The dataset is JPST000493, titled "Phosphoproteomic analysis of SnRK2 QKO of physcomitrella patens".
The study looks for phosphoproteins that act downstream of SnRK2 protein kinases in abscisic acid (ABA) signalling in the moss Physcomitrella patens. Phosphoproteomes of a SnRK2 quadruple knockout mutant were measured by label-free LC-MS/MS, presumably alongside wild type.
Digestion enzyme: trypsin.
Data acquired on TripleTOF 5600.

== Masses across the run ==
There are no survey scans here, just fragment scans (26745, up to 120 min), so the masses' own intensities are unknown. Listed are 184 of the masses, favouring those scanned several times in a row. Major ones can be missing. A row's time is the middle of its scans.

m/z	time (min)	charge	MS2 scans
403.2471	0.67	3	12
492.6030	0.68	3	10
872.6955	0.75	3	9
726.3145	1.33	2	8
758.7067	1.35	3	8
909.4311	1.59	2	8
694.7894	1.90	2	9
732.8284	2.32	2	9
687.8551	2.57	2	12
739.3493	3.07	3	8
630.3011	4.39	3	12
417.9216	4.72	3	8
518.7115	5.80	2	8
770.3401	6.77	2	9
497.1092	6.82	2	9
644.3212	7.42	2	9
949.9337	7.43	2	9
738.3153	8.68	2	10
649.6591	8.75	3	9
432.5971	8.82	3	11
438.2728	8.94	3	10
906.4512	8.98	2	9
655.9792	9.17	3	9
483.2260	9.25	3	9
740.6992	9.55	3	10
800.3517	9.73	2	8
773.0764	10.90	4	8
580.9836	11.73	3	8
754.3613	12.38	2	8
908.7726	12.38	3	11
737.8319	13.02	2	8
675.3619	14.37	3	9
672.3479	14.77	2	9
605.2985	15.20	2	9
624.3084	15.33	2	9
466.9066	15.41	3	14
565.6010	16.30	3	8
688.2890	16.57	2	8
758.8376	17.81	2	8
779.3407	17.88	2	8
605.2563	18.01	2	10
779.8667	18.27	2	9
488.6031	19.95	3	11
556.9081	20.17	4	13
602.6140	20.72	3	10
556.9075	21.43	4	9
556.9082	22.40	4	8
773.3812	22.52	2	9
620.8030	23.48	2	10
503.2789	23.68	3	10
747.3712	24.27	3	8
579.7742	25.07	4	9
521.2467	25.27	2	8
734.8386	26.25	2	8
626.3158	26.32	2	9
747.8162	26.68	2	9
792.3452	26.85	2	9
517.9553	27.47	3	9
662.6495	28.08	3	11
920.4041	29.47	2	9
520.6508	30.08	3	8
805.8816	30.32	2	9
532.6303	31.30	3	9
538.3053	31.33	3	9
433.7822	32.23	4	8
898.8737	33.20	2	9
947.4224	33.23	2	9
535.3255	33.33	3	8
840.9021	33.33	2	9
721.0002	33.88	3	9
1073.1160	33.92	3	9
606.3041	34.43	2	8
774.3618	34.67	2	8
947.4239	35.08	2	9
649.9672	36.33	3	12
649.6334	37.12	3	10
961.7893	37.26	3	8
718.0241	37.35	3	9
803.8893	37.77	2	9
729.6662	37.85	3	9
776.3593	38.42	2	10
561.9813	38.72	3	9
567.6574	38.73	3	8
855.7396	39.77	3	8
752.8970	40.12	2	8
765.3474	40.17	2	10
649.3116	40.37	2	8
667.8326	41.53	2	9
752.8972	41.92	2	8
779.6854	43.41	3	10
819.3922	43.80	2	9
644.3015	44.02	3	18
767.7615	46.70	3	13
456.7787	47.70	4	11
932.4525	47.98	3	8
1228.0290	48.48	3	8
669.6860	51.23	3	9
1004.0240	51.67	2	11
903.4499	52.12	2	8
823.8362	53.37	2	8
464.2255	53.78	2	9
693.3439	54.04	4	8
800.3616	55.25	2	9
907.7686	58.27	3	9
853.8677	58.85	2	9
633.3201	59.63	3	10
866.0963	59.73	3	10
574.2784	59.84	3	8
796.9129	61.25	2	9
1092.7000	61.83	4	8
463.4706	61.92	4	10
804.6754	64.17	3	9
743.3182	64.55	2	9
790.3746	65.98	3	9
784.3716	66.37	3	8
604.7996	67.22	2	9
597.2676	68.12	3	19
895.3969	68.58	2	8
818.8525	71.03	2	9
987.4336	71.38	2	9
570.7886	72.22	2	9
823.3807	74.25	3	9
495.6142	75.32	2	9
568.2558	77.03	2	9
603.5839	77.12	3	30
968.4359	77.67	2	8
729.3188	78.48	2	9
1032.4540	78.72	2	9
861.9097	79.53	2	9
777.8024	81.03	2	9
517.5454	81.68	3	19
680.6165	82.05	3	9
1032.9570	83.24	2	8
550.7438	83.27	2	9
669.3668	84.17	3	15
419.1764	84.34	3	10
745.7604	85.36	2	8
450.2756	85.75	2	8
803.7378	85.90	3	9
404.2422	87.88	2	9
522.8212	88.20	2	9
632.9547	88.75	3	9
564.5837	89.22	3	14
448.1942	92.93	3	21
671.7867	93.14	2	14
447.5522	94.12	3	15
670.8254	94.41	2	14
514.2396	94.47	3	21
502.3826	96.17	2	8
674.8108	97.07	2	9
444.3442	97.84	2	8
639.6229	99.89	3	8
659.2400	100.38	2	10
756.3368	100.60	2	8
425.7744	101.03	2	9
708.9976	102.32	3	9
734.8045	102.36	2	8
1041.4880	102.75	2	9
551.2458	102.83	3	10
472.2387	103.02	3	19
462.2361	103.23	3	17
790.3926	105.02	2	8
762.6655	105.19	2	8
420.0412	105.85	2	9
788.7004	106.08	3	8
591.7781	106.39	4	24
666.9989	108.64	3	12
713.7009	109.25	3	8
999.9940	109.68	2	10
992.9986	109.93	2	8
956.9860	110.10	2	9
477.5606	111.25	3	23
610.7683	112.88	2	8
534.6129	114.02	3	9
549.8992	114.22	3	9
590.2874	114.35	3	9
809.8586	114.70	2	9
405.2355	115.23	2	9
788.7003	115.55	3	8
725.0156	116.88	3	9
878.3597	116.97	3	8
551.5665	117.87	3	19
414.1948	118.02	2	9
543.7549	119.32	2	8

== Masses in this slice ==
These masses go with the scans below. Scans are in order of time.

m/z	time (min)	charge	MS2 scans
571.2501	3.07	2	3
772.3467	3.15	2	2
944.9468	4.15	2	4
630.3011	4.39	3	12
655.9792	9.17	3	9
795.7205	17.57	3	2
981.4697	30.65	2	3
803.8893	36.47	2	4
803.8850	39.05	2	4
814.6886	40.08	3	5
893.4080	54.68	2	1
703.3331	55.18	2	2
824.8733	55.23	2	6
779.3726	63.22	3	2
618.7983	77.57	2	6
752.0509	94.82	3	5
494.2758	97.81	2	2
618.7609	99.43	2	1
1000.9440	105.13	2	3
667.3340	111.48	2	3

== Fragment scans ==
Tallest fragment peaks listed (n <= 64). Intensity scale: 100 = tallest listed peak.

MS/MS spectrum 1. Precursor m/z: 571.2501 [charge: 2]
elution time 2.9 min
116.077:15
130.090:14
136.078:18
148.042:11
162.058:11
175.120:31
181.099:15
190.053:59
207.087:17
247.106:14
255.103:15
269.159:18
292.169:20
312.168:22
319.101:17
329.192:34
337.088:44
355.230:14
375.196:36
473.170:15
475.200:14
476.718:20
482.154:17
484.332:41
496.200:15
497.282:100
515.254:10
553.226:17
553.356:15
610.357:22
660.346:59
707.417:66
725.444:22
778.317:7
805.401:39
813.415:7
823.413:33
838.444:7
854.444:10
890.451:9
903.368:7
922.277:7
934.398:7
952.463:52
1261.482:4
Candidates, best first: {"(+42.01)-M(+15.99)EYYPAPGR": "99%"}
Peak identities: 136.078 [imm. Y], 162.058 [a1], 175.120 [y1], 190.053 [b1], 312.168 [y3-17], 319.101 [b2], 329.192 [y3], 482.154 [b3], 497.282 [y5], 553.226 [internal EYYP], 660.346 [y6], 823.413 [y7], 952.463 [y8]

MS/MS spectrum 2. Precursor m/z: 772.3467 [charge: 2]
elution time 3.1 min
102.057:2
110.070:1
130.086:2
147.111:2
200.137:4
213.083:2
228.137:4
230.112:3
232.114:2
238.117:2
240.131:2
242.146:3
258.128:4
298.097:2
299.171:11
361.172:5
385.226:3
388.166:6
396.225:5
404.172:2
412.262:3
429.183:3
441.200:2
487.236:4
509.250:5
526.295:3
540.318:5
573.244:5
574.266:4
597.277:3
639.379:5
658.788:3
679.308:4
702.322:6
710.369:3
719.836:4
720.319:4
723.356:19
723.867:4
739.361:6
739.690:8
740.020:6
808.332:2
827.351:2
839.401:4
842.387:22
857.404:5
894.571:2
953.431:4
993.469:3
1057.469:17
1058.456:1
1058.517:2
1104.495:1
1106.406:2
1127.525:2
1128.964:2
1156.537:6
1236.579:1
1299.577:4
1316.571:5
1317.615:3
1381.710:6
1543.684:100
Candidates, best first: {"NIC(+57.02)VSQPTASIC(+57.02)HG": "65%"}
Peak identities: 110.070 [imm. H], 200.137 [a2], 228.137 [b2], 388.166 [b3], 487.236 [b4], 573.244 [y5], 574.266 [b5], 658.788 [y12^2], 702.322 [b6], 842.387 [y8], 953.431 [y9-17], 1057.469 [y10], 1156.537 [y11], 1316.571 [y12]

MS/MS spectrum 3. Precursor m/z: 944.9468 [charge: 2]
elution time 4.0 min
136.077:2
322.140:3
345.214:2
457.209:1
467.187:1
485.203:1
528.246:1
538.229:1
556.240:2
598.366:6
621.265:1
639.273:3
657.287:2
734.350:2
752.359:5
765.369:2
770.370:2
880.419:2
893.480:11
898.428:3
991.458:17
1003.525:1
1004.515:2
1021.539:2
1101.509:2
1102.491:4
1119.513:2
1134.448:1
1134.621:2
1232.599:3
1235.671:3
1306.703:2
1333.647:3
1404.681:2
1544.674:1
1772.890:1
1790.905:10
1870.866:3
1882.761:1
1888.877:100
Candidates, best first: {"SAYYATLQPES(+79.97)PRPTK": "99%"}
Peak identities: 136.077 [imm. Y], 322.140 [b3], 345.214 [y3], 457.209 [a4], 467.187 [b4-18], 485.203 [b4], 528.246 [a5], 538.229 [b5-18], 556.240 [b5], 598.366 [y5], 639.273 [b6-18], 657.287 [b6], 752.359 [b7-18], 765.369 [y6], 770.370 [b7], 880.419 [b8-18], 893.480 [y8-98], 898.428 [b8], 991.458 [y8], 1021.539 [y9-98], 1101.509 [y9-18], 1102.491 [y9-17], 1119.513 [y9], 1134.621 [y10-98], 1232.599 [y10], 1235.671 [y11-98], 1306.703 [y12-98], 1333.647 [y11], 1404.681 [y12], 1544.674 [b13], 1888.877 [p]

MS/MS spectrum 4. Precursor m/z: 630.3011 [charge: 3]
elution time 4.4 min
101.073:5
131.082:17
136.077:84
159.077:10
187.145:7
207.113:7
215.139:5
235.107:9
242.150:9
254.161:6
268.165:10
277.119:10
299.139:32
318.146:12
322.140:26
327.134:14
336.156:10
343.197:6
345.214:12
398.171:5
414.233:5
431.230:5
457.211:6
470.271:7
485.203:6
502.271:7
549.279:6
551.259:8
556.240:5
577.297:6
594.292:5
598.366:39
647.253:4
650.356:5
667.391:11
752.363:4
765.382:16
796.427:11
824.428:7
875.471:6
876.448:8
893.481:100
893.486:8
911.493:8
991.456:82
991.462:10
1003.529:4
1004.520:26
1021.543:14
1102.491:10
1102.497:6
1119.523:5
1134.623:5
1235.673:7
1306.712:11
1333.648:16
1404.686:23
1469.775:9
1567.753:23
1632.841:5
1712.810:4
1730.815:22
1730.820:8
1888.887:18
The same neutral mass as scan 3, at another charge and at about the same time. The peaks in common include that scan's b4, b5, y3, y5, y8, y9, y11 and y12.
Candidates, best first: {"SAYYATLQPES(+79.97)PRPTK": "99%"}
Peak identities: 131.082 [a2], 136.077 [imm. Y], 159.077 [b2], 187.145 [internal TL-28], 207.113 [internal AY-28], 215.139 [internal TL], 235.107 [internal AY], 242.150 [internal LQ], 254.161 [internal PR], 299.139 [internal YY-28], 318.146 [internal YAT-18], 322.140 [b3], 327.134 [internal YY], 336.156 [internal YAT], 343.197 [internal TLQ], 345.214 [y3], 398.171 [internal AYY], 414.233 [internal ATLQ], 457.211 [a4], 485.203 [b4], 551.259 [y9-18^2], 556.240 [b5], 598.366 [y5], 647.253 [internal PES(+79.97)PR], 667.391 [y6-98], 752.363 [b7-18], 796.427 [y7-98], 893.486 [y8-98], 991.462 [y8], 1021.543 [y9-98], 1102.491 [y9-17], 1119.523 [y9], 1134.623 [y10-98], 1235.673 [y11-98], 1306.712 [y12-98], 1333.648 [y11], 1404.686 [y12], 1469.775 [y13-98], 1567.753 [y13], 1632.841 [y14-98], 1712.810 [y14-18], 1730.815 [y14], 1888.887 [p]

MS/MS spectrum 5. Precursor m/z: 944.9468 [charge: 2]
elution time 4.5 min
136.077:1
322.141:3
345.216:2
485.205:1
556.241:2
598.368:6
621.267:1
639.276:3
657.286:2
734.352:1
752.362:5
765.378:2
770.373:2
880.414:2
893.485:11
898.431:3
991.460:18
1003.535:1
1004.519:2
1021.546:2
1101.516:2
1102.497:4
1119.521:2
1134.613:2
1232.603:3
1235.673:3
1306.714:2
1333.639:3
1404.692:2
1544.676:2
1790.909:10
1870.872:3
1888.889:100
Same precursor as scan 3. The peaks in common include scan 3's b13, y3, y5, y8, y9, y10, y11 and y12.
Candidates, best first: {"SAYYATLQPES(+79.97)PRPTK": "99%"}
Peak identities: 136.077 [imm. Y], 322.141 [b3], 345.216 [y3], 485.205 [b4], 556.241 [b5], 598.368 [y5], 639.276 [b6-18], 657.286 [b6], 752.362 [b7-18], 770.373 [b7], 880.414 [b8-18], 893.485 [y8-98], 898.431 [b8], 991.460 [y8], 1021.546 [y9-98], 1101.516 [y9-18], 1102.497 [y9-17], 1119.521 [y9], 1232.603 [y10], 1235.673 [y11-98], 1306.714 [y12-98], 1333.639 [y11], 1404.692 [y12], 1544.676 [b13], 1888.889 [p]

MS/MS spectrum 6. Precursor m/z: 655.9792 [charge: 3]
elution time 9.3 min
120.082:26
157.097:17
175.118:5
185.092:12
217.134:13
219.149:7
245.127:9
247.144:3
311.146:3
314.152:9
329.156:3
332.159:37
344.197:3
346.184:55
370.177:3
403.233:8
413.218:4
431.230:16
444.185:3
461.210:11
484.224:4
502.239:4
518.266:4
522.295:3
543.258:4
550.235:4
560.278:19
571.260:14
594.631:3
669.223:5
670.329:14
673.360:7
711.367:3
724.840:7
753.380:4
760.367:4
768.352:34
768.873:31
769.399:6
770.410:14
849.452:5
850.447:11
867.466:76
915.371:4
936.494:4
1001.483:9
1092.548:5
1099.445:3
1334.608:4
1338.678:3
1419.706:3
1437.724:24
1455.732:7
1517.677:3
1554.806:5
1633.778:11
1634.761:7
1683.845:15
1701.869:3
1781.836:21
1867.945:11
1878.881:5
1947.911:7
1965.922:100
Candidates, best first: {"SPFVSNGSRS(+79.97)PPLVDGNR": "75%", "SPFVSNGS(+79.97)RSPPLVDGNR": "25%"}
Localization is not certain.
Peak identities under the best match: 120.082 [imm. F], 157.097 [a2], 175.118 [y1], 185.092 [b2], 217.134 [internal PF-28], 219.149 [internal FV-28], 245.127 [internal PF], 247.144 [internal FV], 314.152 [b3-18], 329.156 [y3-17], 332.159 [b3], 344.197 [internal PFV], 346.184 [y3], 403.233 [a4], 413.218 [b4-18], 431.230 [b4], 444.185 [y4-17], 461.210 [y4], 518.266 [b5], 522.295 [internal PPLVD], 543.258 [y5-17], 550.235 [b10^2], 560.278 [y5], 673.360 [y6], 724.840 [y13^2], 753.380 [y7-17], 768.352 [y14^2], 770.410 [y7], 849.452 [y8-18], 850.447 [y8-17], 867.466 [y8], 936.494 [y9-98], 1001.483 [b10-98], 1099.445 [b10], 1334.608 [y12], 1437.724 [y14-98], 1517.677 [y14-18], 1634.761 [y15], 1683.845 [y16-98], 1781.836 [y16], 1878.881 [y17], 1965.922 [p]

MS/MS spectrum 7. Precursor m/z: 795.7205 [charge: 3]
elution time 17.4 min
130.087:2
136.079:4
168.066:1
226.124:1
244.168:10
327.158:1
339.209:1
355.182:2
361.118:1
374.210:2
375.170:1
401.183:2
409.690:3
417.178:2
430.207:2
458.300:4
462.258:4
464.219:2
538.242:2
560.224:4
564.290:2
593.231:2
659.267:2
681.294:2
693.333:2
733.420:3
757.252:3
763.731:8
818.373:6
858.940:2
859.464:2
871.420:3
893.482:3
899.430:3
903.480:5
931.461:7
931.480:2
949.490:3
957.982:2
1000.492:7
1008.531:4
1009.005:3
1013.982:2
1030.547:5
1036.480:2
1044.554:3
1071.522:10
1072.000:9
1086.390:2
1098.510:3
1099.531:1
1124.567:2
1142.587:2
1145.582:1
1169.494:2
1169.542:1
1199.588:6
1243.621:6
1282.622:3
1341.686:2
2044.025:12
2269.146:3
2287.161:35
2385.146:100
Candidates, best first: {"YSGREPQLLTAATATRS(+79.97)EEPK": "60%", "YSGREPQLLTAATAT(+79.97)RSEEPK": "20%", "YSGREPQLLTAAT(+79.97)ATRSEEPK": "15%"}
Localization is not certain.
Peak identities under the best match: 130.087 [y1-17], 244.168 [y2], 401.183 [b7-17^2], 409.690 [b7^2], 464.219 [b4], 564.290 [b10-18^2], 818.373 [b7], 858.940 [b16^2], 893.482 [b17-98^2], 931.461 [b8], 957.982 [b18-98^2], 1000.492 [y9-98], 1044.554 [b9], 1071.522 [y10-98], 1142.587 [y11-98], 1145.582 [b10], 1169.542 [y10], 1199.588 [b11-17], 1243.621 [y12-98], 2044.025 [b19-98]

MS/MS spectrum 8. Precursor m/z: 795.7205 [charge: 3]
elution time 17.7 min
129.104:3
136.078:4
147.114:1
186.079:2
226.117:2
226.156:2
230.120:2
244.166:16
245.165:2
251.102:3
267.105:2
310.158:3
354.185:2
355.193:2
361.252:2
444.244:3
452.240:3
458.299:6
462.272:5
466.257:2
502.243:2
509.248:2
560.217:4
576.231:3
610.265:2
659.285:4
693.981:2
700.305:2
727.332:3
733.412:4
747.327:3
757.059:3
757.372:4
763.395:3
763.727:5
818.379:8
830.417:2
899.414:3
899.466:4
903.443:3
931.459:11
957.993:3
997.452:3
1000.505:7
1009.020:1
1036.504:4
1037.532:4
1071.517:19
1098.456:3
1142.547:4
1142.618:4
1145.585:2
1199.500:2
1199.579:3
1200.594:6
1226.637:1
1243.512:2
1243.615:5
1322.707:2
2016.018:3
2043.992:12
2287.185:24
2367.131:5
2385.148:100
Candidates, best first: {"YSGREPQLLTAATATRS(+79.97)EEPK": "60%", "YSGREPQLLTAATAT(+79.97)RSEEPK": "35%"}
Localization is not certain.
Peak identities under the best match: 129.104 [y1-18], 136.078 [imm. Y], 147.114 [y1], 226.156 [y2-18], 244.166 [y2], 251.102 [b2], 355.193 [y3-18], 502.243 [y4], 576.231 [b5-17], 818.379 [b7], 899.466 [y8-98], 931.459 [b8], 957.993 [b18-98^2], 997.452 [y8], 1000.505 [y9-98], 1071.517 [b19^2], 1145.585 [b10], 1243.615 [y12-98], 2043.992 [b19-98], 2385.148 [p]

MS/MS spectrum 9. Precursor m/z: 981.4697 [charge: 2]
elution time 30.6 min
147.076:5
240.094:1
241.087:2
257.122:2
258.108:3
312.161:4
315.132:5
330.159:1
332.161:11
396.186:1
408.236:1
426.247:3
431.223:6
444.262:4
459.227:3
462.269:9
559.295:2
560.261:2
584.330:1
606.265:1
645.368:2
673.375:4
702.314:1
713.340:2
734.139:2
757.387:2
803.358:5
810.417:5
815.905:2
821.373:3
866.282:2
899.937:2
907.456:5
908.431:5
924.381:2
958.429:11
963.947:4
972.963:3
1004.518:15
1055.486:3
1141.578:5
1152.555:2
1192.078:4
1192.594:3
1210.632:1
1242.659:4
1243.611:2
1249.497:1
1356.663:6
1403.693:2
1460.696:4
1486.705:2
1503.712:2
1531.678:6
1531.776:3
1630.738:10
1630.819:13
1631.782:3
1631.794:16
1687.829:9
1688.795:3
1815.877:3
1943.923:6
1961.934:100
Candidates, best first: {"DLTFENTHPPPPGGAVGQQ": "99%"}
Peak identities: 147.076 [y1], 258.108 [y2-17], 312.161 [b3-18], 315.132 [y3-17], 332.161 [y3], 431.223 [y4], 459.227 [b4-18], 559.295 [y6], 702.314 [b6-18], 803.358 [b7-18], 810.417 [y9], 815.905 [b16^2], 821.373 [b7], 899.937 [b18-17^2], 907.456 [y10], 908.431 [b18^2], 958.429 [b8], 972.963 [p-17^2], 1004.518 [y11], 1055.486 [b9], 1141.578 [y12], 1152.555 [b10], 1356.663 [y14], 1403.693 [b13], 1460.696 [b14], 1630.819 [b16], 1687.829 [b17], 1815.877 [b18]

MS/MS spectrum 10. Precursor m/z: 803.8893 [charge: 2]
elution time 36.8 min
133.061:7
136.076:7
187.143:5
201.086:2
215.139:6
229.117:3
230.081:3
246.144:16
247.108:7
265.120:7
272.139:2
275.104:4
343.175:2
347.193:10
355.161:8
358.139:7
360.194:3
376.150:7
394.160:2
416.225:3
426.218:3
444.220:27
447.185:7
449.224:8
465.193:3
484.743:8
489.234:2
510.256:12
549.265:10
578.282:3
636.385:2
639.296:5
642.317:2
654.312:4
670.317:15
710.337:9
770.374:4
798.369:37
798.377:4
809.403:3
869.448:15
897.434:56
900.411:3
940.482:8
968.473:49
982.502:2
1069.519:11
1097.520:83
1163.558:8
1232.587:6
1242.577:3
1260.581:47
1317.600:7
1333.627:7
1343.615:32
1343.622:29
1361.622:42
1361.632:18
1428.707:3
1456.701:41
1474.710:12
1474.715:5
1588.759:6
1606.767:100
Candidates, best first: {"DRATPEQVAEYTLN": "99%"}
Peak identities: 133.061 [y1], 136.076 [imm. Y], 187.143 [internal TL-28], 201.086 [internal AE], 215.139 [internal TL], 229.117 [y2-17], 246.144 [y2], 247.108 [internal YT-18], 265.120 [internal YT], 272.139 [b2], 343.175 [b3], 347.193 [y3], 355.161 [internal PEQ], 376.150 [internal EYT-18], 394.160 [internal EYT], 416.225 [a4], 444.220 [b4], 449.224 [b8^2], 484.743 [b9^2], 510.256 [y4], 549.265 [b10^2], 639.296 [y5], 642.317 [a6], 654.312 [internal PEQVAE], 670.317 [b6], 710.337 [y6], 770.374 [a7], 798.377 [b7], 809.403 [y7], 869.448 [a8], 897.434 [b8], 940.482 [a9], 968.473 [b9], 1097.520 [b10], 1163.558 [y10], 1232.587 [a11], 1242.577 [b11-18], 1260.581 [b11], 1343.622 [b12-18], 1361.632 [b12], 1456.701 [b13-18], 1474.715 [b13], 1606.767 [p]

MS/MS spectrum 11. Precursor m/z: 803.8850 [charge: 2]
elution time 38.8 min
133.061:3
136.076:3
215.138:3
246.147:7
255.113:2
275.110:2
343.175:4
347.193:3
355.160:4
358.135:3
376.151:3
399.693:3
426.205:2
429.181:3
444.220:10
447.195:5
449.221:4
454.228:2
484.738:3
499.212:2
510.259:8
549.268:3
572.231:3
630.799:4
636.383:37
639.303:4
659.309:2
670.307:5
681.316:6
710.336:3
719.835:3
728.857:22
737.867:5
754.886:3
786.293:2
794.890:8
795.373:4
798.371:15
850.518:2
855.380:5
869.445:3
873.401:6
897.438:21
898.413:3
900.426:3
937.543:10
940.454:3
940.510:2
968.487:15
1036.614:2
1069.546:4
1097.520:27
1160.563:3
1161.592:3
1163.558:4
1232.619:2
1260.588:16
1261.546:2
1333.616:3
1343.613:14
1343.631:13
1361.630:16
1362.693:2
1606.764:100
Candidates, best first: no reliable match

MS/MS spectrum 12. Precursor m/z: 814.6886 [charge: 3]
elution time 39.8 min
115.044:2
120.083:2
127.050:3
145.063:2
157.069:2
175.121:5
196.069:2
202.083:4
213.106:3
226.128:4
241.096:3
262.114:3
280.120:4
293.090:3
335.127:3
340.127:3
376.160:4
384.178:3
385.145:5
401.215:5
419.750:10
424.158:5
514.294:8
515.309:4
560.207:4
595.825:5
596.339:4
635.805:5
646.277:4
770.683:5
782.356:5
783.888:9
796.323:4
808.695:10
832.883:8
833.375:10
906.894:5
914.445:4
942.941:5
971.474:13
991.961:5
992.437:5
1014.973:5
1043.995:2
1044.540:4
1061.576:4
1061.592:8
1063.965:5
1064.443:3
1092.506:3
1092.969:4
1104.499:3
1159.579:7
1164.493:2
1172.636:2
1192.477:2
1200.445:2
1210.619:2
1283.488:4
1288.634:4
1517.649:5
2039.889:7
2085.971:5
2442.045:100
Candidates, best first: {"GGSGGSGGNFFNDEPGS(+79.97)PARLPER": "99%"}
Peak identities: 120.083 [imm. F], 175.121 [y1], 202.083 [b3], 241.096 [b4-18], 376.160 [internal GGNF], 385.145 [b6-18], 401.215 [y3], 419.750 [y7^2], 514.294 [y4], 595.825 [y11-98^2], 635.805 [y11-18^2], 783.888 [y14-98^2], 808.695 [p-18^3], 832.883 [y14^2], 914.445 [y16-98^2], 942.941 [y17-98^2], 971.474 [y18-98^2], 1014.973 [y19-98^2], 1061.592 [y10-98], 1063.965 [y19^2], 1159.579 [y10], 1164.493 [y22^2], 1283.488 [b14], 1517.649 [y13], 2039.889 [y18], 2085.971 [y20-98], 2442.045 [p]

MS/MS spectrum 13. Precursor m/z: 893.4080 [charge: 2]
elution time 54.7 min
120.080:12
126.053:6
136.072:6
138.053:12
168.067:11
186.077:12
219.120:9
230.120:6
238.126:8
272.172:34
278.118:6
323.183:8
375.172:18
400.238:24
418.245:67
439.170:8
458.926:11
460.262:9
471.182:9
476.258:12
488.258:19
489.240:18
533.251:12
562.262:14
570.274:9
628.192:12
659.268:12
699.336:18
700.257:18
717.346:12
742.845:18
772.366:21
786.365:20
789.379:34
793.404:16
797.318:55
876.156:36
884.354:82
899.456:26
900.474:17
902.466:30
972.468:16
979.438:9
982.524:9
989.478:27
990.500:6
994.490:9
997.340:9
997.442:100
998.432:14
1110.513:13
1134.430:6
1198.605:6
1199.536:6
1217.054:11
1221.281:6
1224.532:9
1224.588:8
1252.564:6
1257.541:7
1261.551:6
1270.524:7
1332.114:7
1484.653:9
Candidates, best first: {"VSDPYNILSPSSSS(+79.97)PR": "95%"}
Peak identities: 272.172 [y2], 439.170 [y3], 562.262 [b5], 659.268 [b6-17], 699.336 [y7-98], 700.257 [y6], 742.845 [y13^2], 772.366 [b7-17], 786.365 [y8-98], 789.379 [b7], 797.318 [y7], 884.354 [y8], 899.456 [y9-98], 902.466 [b8], 972.468 [b9-17], 979.438 [y9-18], 989.478 [b9], 997.442 [y9], 1110.513 [y10], 1484.653 [y13]

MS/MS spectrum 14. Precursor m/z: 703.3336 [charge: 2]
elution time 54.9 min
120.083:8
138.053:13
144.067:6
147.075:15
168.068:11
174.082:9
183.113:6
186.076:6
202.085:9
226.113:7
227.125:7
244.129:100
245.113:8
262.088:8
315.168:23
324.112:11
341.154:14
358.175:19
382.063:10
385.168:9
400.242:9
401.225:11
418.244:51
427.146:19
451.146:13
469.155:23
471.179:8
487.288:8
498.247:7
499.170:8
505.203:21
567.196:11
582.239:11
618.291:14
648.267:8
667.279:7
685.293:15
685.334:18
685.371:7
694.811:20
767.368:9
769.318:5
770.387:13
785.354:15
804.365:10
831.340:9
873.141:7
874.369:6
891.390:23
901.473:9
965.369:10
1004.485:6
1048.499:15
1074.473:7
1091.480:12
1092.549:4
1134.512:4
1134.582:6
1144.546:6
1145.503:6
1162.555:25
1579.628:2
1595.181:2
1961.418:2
Candidates, best first: {"NSLSLSDALM(+15.99)NPQ": "99%"}
Peak identities: 147.075 [y1], 202.085 [b2], 244.129 [y2], 262.088 [internal M(+15.99)N], 315.168 [b3], 358.175 [y3], 385.168 [b4-17], 498.247 [b5-17], 505.203 [y4], 618.291 [y5], 694.811 [p-17^2], 804.365 [y7], 874.369 [y8-17], 891.390 [y8], 901.473 [b9], 1004.485 [y9], 1048.499 [b10], 1074.473 [y10-17], 1144.546 [b11-18], 1145.503 [b11-17], 1162.555 [b11]

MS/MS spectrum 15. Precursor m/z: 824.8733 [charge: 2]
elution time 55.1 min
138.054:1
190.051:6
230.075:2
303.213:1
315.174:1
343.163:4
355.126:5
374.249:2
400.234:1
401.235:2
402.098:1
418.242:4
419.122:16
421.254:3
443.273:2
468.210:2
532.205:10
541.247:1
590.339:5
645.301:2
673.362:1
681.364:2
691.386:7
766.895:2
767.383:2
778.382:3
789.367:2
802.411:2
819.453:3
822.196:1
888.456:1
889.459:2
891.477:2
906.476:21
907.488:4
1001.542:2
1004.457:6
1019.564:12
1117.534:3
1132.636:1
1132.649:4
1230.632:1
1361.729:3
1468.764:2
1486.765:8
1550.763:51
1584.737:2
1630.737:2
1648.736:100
Candidates, best first: {"(+42.01)-M(+15.99)NDLLSQTFS(+79.97)ARK": "99%"}
Peak identities: 190.051 [b1], 303.213 [y2], 343.163 [internal NDL], 355.126 [b3-64], 374.249 [y3], 402.098 [b3-17], 419.122 [b3], 443.273 [y4-98], 468.210 [b4-64], 532.205 [b4], 541.247 [y4], 590.339 [y5-98], 681.364 [y12-98^2], 691.386 [y6-98], 789.367 [y6], 819.453 [y7-98], 906.476 [y8-98], 1004.457 [y8], 1019.564 [y9-98], 1117.534 [y9], 1132.649 [y10-98], 1230.632 [y10], 1361.729 [y12-98], 1648.736 [p]

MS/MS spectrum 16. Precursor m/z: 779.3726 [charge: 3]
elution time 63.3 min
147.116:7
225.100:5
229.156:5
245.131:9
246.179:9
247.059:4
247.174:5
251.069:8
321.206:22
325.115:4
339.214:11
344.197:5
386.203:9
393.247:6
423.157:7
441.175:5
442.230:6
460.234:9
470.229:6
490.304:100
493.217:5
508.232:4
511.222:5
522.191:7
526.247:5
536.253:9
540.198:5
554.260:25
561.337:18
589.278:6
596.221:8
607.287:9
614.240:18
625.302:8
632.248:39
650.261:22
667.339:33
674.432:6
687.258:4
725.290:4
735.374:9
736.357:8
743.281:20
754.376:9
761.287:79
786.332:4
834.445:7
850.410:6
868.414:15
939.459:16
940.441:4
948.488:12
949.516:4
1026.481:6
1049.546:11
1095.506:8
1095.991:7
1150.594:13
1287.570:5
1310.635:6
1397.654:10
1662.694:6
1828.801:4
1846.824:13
Candidates, best first: {"HSDTIISNASC(+57.02)TTNC(+57.02)LAPFVK": "99%"}
Peak identities: 225.100 [b2], 229.156 [y2-17], 245.131 [internal PF], 246.179 [y2], 344.197 [internal PFV], 386.203 [internal ISNA], 393.247 [y3], 423.157 [b4-18], 441.175 [b4], 470.229 [b9^2], 490.304 [y4], 536.253 [b5-18], 554.260 [b5], 561.337 [y5], 667.339 [b6], 674.432 [y6], 736.357 [b7-18], 754.376 [b7], 834.445 [y7], 850.410 [b8-18], 868.414 [b8], 939.459 [b9], 948.488 [y8], 1026.481 [b10], 1049.546 [y9], 1095.506 [b20^2], 1150.594 [y10], 1287.570 [b12], 1310.635 [y11], 1397.654 [y12], 1662.694 [b15], 1828.801 [b17-18], 1846.824 [b17]

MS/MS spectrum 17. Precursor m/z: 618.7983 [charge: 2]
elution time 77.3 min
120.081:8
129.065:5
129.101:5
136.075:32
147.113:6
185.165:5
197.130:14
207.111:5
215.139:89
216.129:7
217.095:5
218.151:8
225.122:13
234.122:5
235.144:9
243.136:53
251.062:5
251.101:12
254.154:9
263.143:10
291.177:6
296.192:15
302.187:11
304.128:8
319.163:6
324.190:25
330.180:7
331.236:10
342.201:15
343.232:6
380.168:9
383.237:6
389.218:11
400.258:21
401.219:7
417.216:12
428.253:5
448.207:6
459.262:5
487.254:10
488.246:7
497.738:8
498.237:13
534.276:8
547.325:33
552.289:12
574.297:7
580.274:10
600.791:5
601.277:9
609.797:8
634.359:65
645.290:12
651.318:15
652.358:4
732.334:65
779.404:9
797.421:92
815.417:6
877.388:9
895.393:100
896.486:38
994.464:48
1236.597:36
Candidates, best first: {"ELVYSFS(+79.97)LAK": "99%"}
Peak identities: 120.081 [imm. F], 136.075 [imm. Y], 147.113 [y1], 215.139 [a2], 218.151 [y2], 225.122 [b2-18], 243.136 [b2], 324.190 [b3-18], 331.236 [y3], 342.201 [b3], 400.258 [y4-98], 448.207 [y7^2], 487.254 [b4-18], 497.738 [y8^2], 498.237 [y4], 547.325 [y5-98], 574.297 [b5-18], 609.797 [p-18^2], 634.359 [y6-98], 645.290 [y5], 732.334 [y6], 797.421 [y7-98], 877.388 [y7-18], 895.393 [y7], 896.486 [y8-98], 994.464 [y8], 1236.597 [p]

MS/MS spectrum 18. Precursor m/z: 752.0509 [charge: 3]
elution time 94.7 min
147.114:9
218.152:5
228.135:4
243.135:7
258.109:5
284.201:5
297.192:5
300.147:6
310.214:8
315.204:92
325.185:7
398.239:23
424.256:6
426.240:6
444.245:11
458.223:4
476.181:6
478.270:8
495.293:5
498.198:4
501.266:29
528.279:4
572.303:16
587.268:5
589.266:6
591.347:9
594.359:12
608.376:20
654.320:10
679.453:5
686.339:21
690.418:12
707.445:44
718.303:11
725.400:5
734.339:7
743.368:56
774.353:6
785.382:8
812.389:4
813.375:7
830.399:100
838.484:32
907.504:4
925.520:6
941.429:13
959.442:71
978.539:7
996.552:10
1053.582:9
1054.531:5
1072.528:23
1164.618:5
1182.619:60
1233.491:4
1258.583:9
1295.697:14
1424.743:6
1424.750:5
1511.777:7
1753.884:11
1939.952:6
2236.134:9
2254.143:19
Candidates, best first: {"LGINPIVMSAGELESGNAGEPAK": "99%"}
Peak identities: 147.114 [y1], 218.152 [y2], 228.135 [internal IN], 243.135 [internal EL], 258.109 [internal AGE], 284.201 [b3], 297.192 [y3-18], 310.214 [internal PIV], 315.204 [y3], 325.185 [internal INP], 398.239 [b4], 424.256 [internal NPIV], 426.240 [y4-18], 444.245 [y4], 478.270 [b5-17], 495.293 [b5], 501.266 [y5], 572.303 [y6], 591.347 [b6-17], 608.376 [b6], 679.453 [a7], 686.339 [y7], 690.418 [b7-17], 707.445 [b7], 743.368 [y8], 774.353 [y16^2], 812.389 [y9-18], 813.375 [y9-17], 830.399 [y9], 838.484 [b8], 907.504 [b9-18], 925.520 [b9], 941.429 [y10-18], 959.442 [y10], 978.539 [b10-18], 996.552 [b10], 1053.582 [b11], 1072.528 [y11], 1164.618 [b12-18], 1182.619 [b12], 1258.583 [y13], 1295.697 [b13], 1424.743 [b14], 1511.777 [b15], 1753.884 [b18], 1939.952 [b20], 2254.143 [p]

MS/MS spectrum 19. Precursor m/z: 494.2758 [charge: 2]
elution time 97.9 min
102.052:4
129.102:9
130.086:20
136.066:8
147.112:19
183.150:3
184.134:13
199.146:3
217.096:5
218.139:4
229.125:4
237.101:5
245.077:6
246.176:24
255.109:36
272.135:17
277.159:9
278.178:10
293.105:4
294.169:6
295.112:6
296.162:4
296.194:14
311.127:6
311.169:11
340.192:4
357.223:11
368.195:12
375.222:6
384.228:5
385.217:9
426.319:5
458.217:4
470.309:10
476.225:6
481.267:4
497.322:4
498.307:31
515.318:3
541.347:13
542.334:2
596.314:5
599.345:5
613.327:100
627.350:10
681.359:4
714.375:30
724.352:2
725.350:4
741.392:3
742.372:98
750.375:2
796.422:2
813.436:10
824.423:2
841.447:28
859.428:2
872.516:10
Candidates, best first: {"DRILDEVK": "99%"}
Peak identities: 129.102 [y1-18], 130.086 [y1-17], 147.112 [y1], 245.077 [internal DE], 246.176 [y2], 255.109 [b2-17], 272.135 [b2], 357.223 [a3], 368.195 [b3-17], 375.222 [y3], 385.217 [b3], 470.309 [a4], 498.307 [b4], 613.327 [b5], 714.375 [a6], 724.352 [b6-18], 725.350 [b6-17], 742.372 [b6], 824.423 [b7-17], 841.447 [b7], 872.516 [y7]

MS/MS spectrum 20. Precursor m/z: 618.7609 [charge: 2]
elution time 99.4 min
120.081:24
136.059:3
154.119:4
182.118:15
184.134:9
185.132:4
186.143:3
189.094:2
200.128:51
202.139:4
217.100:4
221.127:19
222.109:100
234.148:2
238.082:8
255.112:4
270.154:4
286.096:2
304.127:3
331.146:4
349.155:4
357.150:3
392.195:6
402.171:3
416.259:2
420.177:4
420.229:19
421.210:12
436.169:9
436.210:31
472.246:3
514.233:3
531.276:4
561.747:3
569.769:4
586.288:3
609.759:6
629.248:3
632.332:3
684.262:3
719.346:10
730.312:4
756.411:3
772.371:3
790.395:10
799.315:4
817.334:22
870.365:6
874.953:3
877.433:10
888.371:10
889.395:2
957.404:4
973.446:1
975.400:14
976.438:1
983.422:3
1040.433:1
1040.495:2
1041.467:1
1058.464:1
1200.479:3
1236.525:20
Candidates, best first: {"GGFSASTDS(+79.97)LSK": "80%", "GGFSASTDSLS(+79.97)K": "15%"}
Localization is not certain.
Peak identities under the best match: 120.081 [imm. F], 234.148 [y2], 331.146 [b4-18], 349.155 [b4], 357.150 [y6-17^2], 416.259 [y4-98], 514.233 [y4], 531.276 [y5-98], 561.747 [y10^2], 569.769 [p-98^2], 609.759 [p-18^2], 629.248 [y5], 632.332 [y6-98], 730.312 [y6], 790.395 [y8-98], 799.315 [y7-18], 817.334 [y7], 870.365 [y8-18], 877.433 [y9-98], 888.371 [y8], 957.404 [y9-18], 975.400 [y9], 1236.525 [p]

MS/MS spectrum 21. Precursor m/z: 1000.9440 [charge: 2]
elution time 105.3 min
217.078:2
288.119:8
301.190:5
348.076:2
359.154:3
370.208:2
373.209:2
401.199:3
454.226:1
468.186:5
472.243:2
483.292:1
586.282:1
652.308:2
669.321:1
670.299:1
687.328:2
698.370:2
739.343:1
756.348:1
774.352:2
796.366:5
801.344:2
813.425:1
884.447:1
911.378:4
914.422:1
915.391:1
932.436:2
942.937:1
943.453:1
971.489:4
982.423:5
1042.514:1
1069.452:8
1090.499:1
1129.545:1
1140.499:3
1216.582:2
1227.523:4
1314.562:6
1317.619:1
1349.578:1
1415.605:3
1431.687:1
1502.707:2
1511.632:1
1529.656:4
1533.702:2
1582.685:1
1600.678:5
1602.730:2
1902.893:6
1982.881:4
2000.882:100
Candidates, best first: {"SEAIANTSSASADGSALS(+79.97)PGK": "99%"}
Peak identities: 217.078 [b2], 288.119 [b3], 301.190 [y3], 370.208 [y4-98], 373.209 [a4], 401.199 [b4], 454.226 [b5-18], 468.186 [y4], 472.243 [b5], 483.292 [y5-98], 586.282 [b6], 652.308 [y6], 669.321 [b7-18], 670.299 [b7-17], 687.328 [b7], 698.370 [y8-98], 739.343 [y7], 756.348 [b8-18], 774.352 [b8], 796.366 [y8], 813.425 [y9-98], 884.447 [y10-98], 911.378 [y9], 914.422 [b10-18], 915.391 [b10-17], 932.436 [b10], 971.489 [y11-98], 982.423 [y10], 1042.514 [y12-98], 1069.452 [y11], 1090.499 [b12], 1129.545 [y13-98], 1140.499 [y12], 1216.582 [y14-98], 1227.523 [y13], 1314.562 [y14], 1317.619 [y15-98], 1349.578 [b15], 1415.605 [y15], 1431.687 [y16-98], 1502.707 [y17-98], 1511.632 [y16-18], 1529.656 [y16], 1533.702 [b17], 1582.685 [y17-18], 1600.678 [y17], 1602.730 [b18-98], 2000.882 [p]

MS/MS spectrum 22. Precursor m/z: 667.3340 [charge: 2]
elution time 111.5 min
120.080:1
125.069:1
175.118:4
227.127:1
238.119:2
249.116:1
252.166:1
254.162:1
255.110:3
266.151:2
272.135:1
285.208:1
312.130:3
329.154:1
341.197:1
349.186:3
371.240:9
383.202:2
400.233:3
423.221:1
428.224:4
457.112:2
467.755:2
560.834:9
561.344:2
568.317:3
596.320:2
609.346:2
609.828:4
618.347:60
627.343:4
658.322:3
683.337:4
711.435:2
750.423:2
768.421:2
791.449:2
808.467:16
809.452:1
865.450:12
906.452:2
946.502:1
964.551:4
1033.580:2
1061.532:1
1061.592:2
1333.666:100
Candidates, best first: {"DRGVPASLS(+79.97)PVR": "95%"}
Peak identities: 175.118 [y1], 255.110 [b2-17], 272.135 [b2], 312.130 [b3-17], 329.154 [b3], 371.240 [y3], 400.233 [a4], 428.224 [b4], 560.834 [y11-98^2], 568.317 [a6], 596.320 [b6], 609.828 [y11^2], 618.347 [p-98^2], 658.322 [p-18^2], 683.337 [b7], 808.467 [y8-98], 865.450 [b9-98], 906.452 [y8], 964.551 [y10-98], 1061.592 [b11-98], 1333.666 [p]

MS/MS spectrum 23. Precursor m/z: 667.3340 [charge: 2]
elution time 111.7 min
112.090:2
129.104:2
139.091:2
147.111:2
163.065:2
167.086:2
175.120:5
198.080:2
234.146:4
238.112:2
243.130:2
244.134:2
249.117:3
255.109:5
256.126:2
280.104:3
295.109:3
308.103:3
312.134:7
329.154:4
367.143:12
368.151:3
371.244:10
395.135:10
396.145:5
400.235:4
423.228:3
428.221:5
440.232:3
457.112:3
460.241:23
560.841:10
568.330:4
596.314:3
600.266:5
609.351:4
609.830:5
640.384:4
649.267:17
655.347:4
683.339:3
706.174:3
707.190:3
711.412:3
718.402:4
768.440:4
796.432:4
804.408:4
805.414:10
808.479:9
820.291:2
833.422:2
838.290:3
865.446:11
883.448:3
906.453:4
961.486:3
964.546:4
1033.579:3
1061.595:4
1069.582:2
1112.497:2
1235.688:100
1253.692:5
Same precursor as scan 22 and at about the same time. The peaks in common include scan 22's b3, b4, b6, b7, y1, y3, y8 and y11^2.
Candidates, best first: {"DRGVPASLS(+79.97)PVR": "99%"}
Peak identities: 175.120 [y1], 255.109 [b2-17], 312.134 [b3-17], 329.154 [b3], 371.244 [y3], 428.221 [b4], 560.841 [y11-98^2], 596.314 [b6], 609.830 [y11^2], 640.384 [y6-98], 683.339 [b7], 711.412 [y7-98], 768.440 [a8], 796.432 [b8], 808.479 [y8-98], 865.446 [b9-98], 906.453 [y8], 964.546 [y10-98], 1061.595 [b11-98]

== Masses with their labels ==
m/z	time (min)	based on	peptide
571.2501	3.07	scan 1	(+42.01)-M(+15.99)EYYPAPGR
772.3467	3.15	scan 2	NIC(+57.02)VSQPTASIC(+57.02)HG (uncertain)
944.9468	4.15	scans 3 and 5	SAYYATLQPES(+79.97)PRPTK
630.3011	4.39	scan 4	SAYYATLQPES(+79.97)PRPTK
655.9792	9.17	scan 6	SPFVSNGSRS(+79.97)PPLVDGNR (site uncertain)
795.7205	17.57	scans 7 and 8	YSGREPQLLTAATATRS(+79.97)EEPK (site uncertain)
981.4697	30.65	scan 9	DLTFENTHPPPPGGAVGQQ
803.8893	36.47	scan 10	DRATPEQVAEYTLN
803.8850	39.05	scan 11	unknown
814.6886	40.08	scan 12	GGSGGSGGNFFNDEPGS(+79.97)PARLPER
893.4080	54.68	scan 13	VSDPYNILSPSSSS(+79.97)PR
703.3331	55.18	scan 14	NSLSLSDALM(+15.99)NPQ
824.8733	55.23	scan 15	(+42.01)-M(+15.99)NDLLSQTFS(+79.97)ARK
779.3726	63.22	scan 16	HSDTIISNASC(+57.02)TTNC(+57.02)LAPFVK
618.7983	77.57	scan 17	ELVYSFS(+79.97)LAK
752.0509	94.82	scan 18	LGINPIVMSAGELESGNAGEPAK
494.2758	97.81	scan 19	DRILDEVK
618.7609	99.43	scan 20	GGFSASTDS(+79.97)LSK (site uncertain)
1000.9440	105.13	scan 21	SEAIANTSSASADGSALS(+79.97)PGK
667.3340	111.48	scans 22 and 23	DRGVPASLS(+79.97)PVR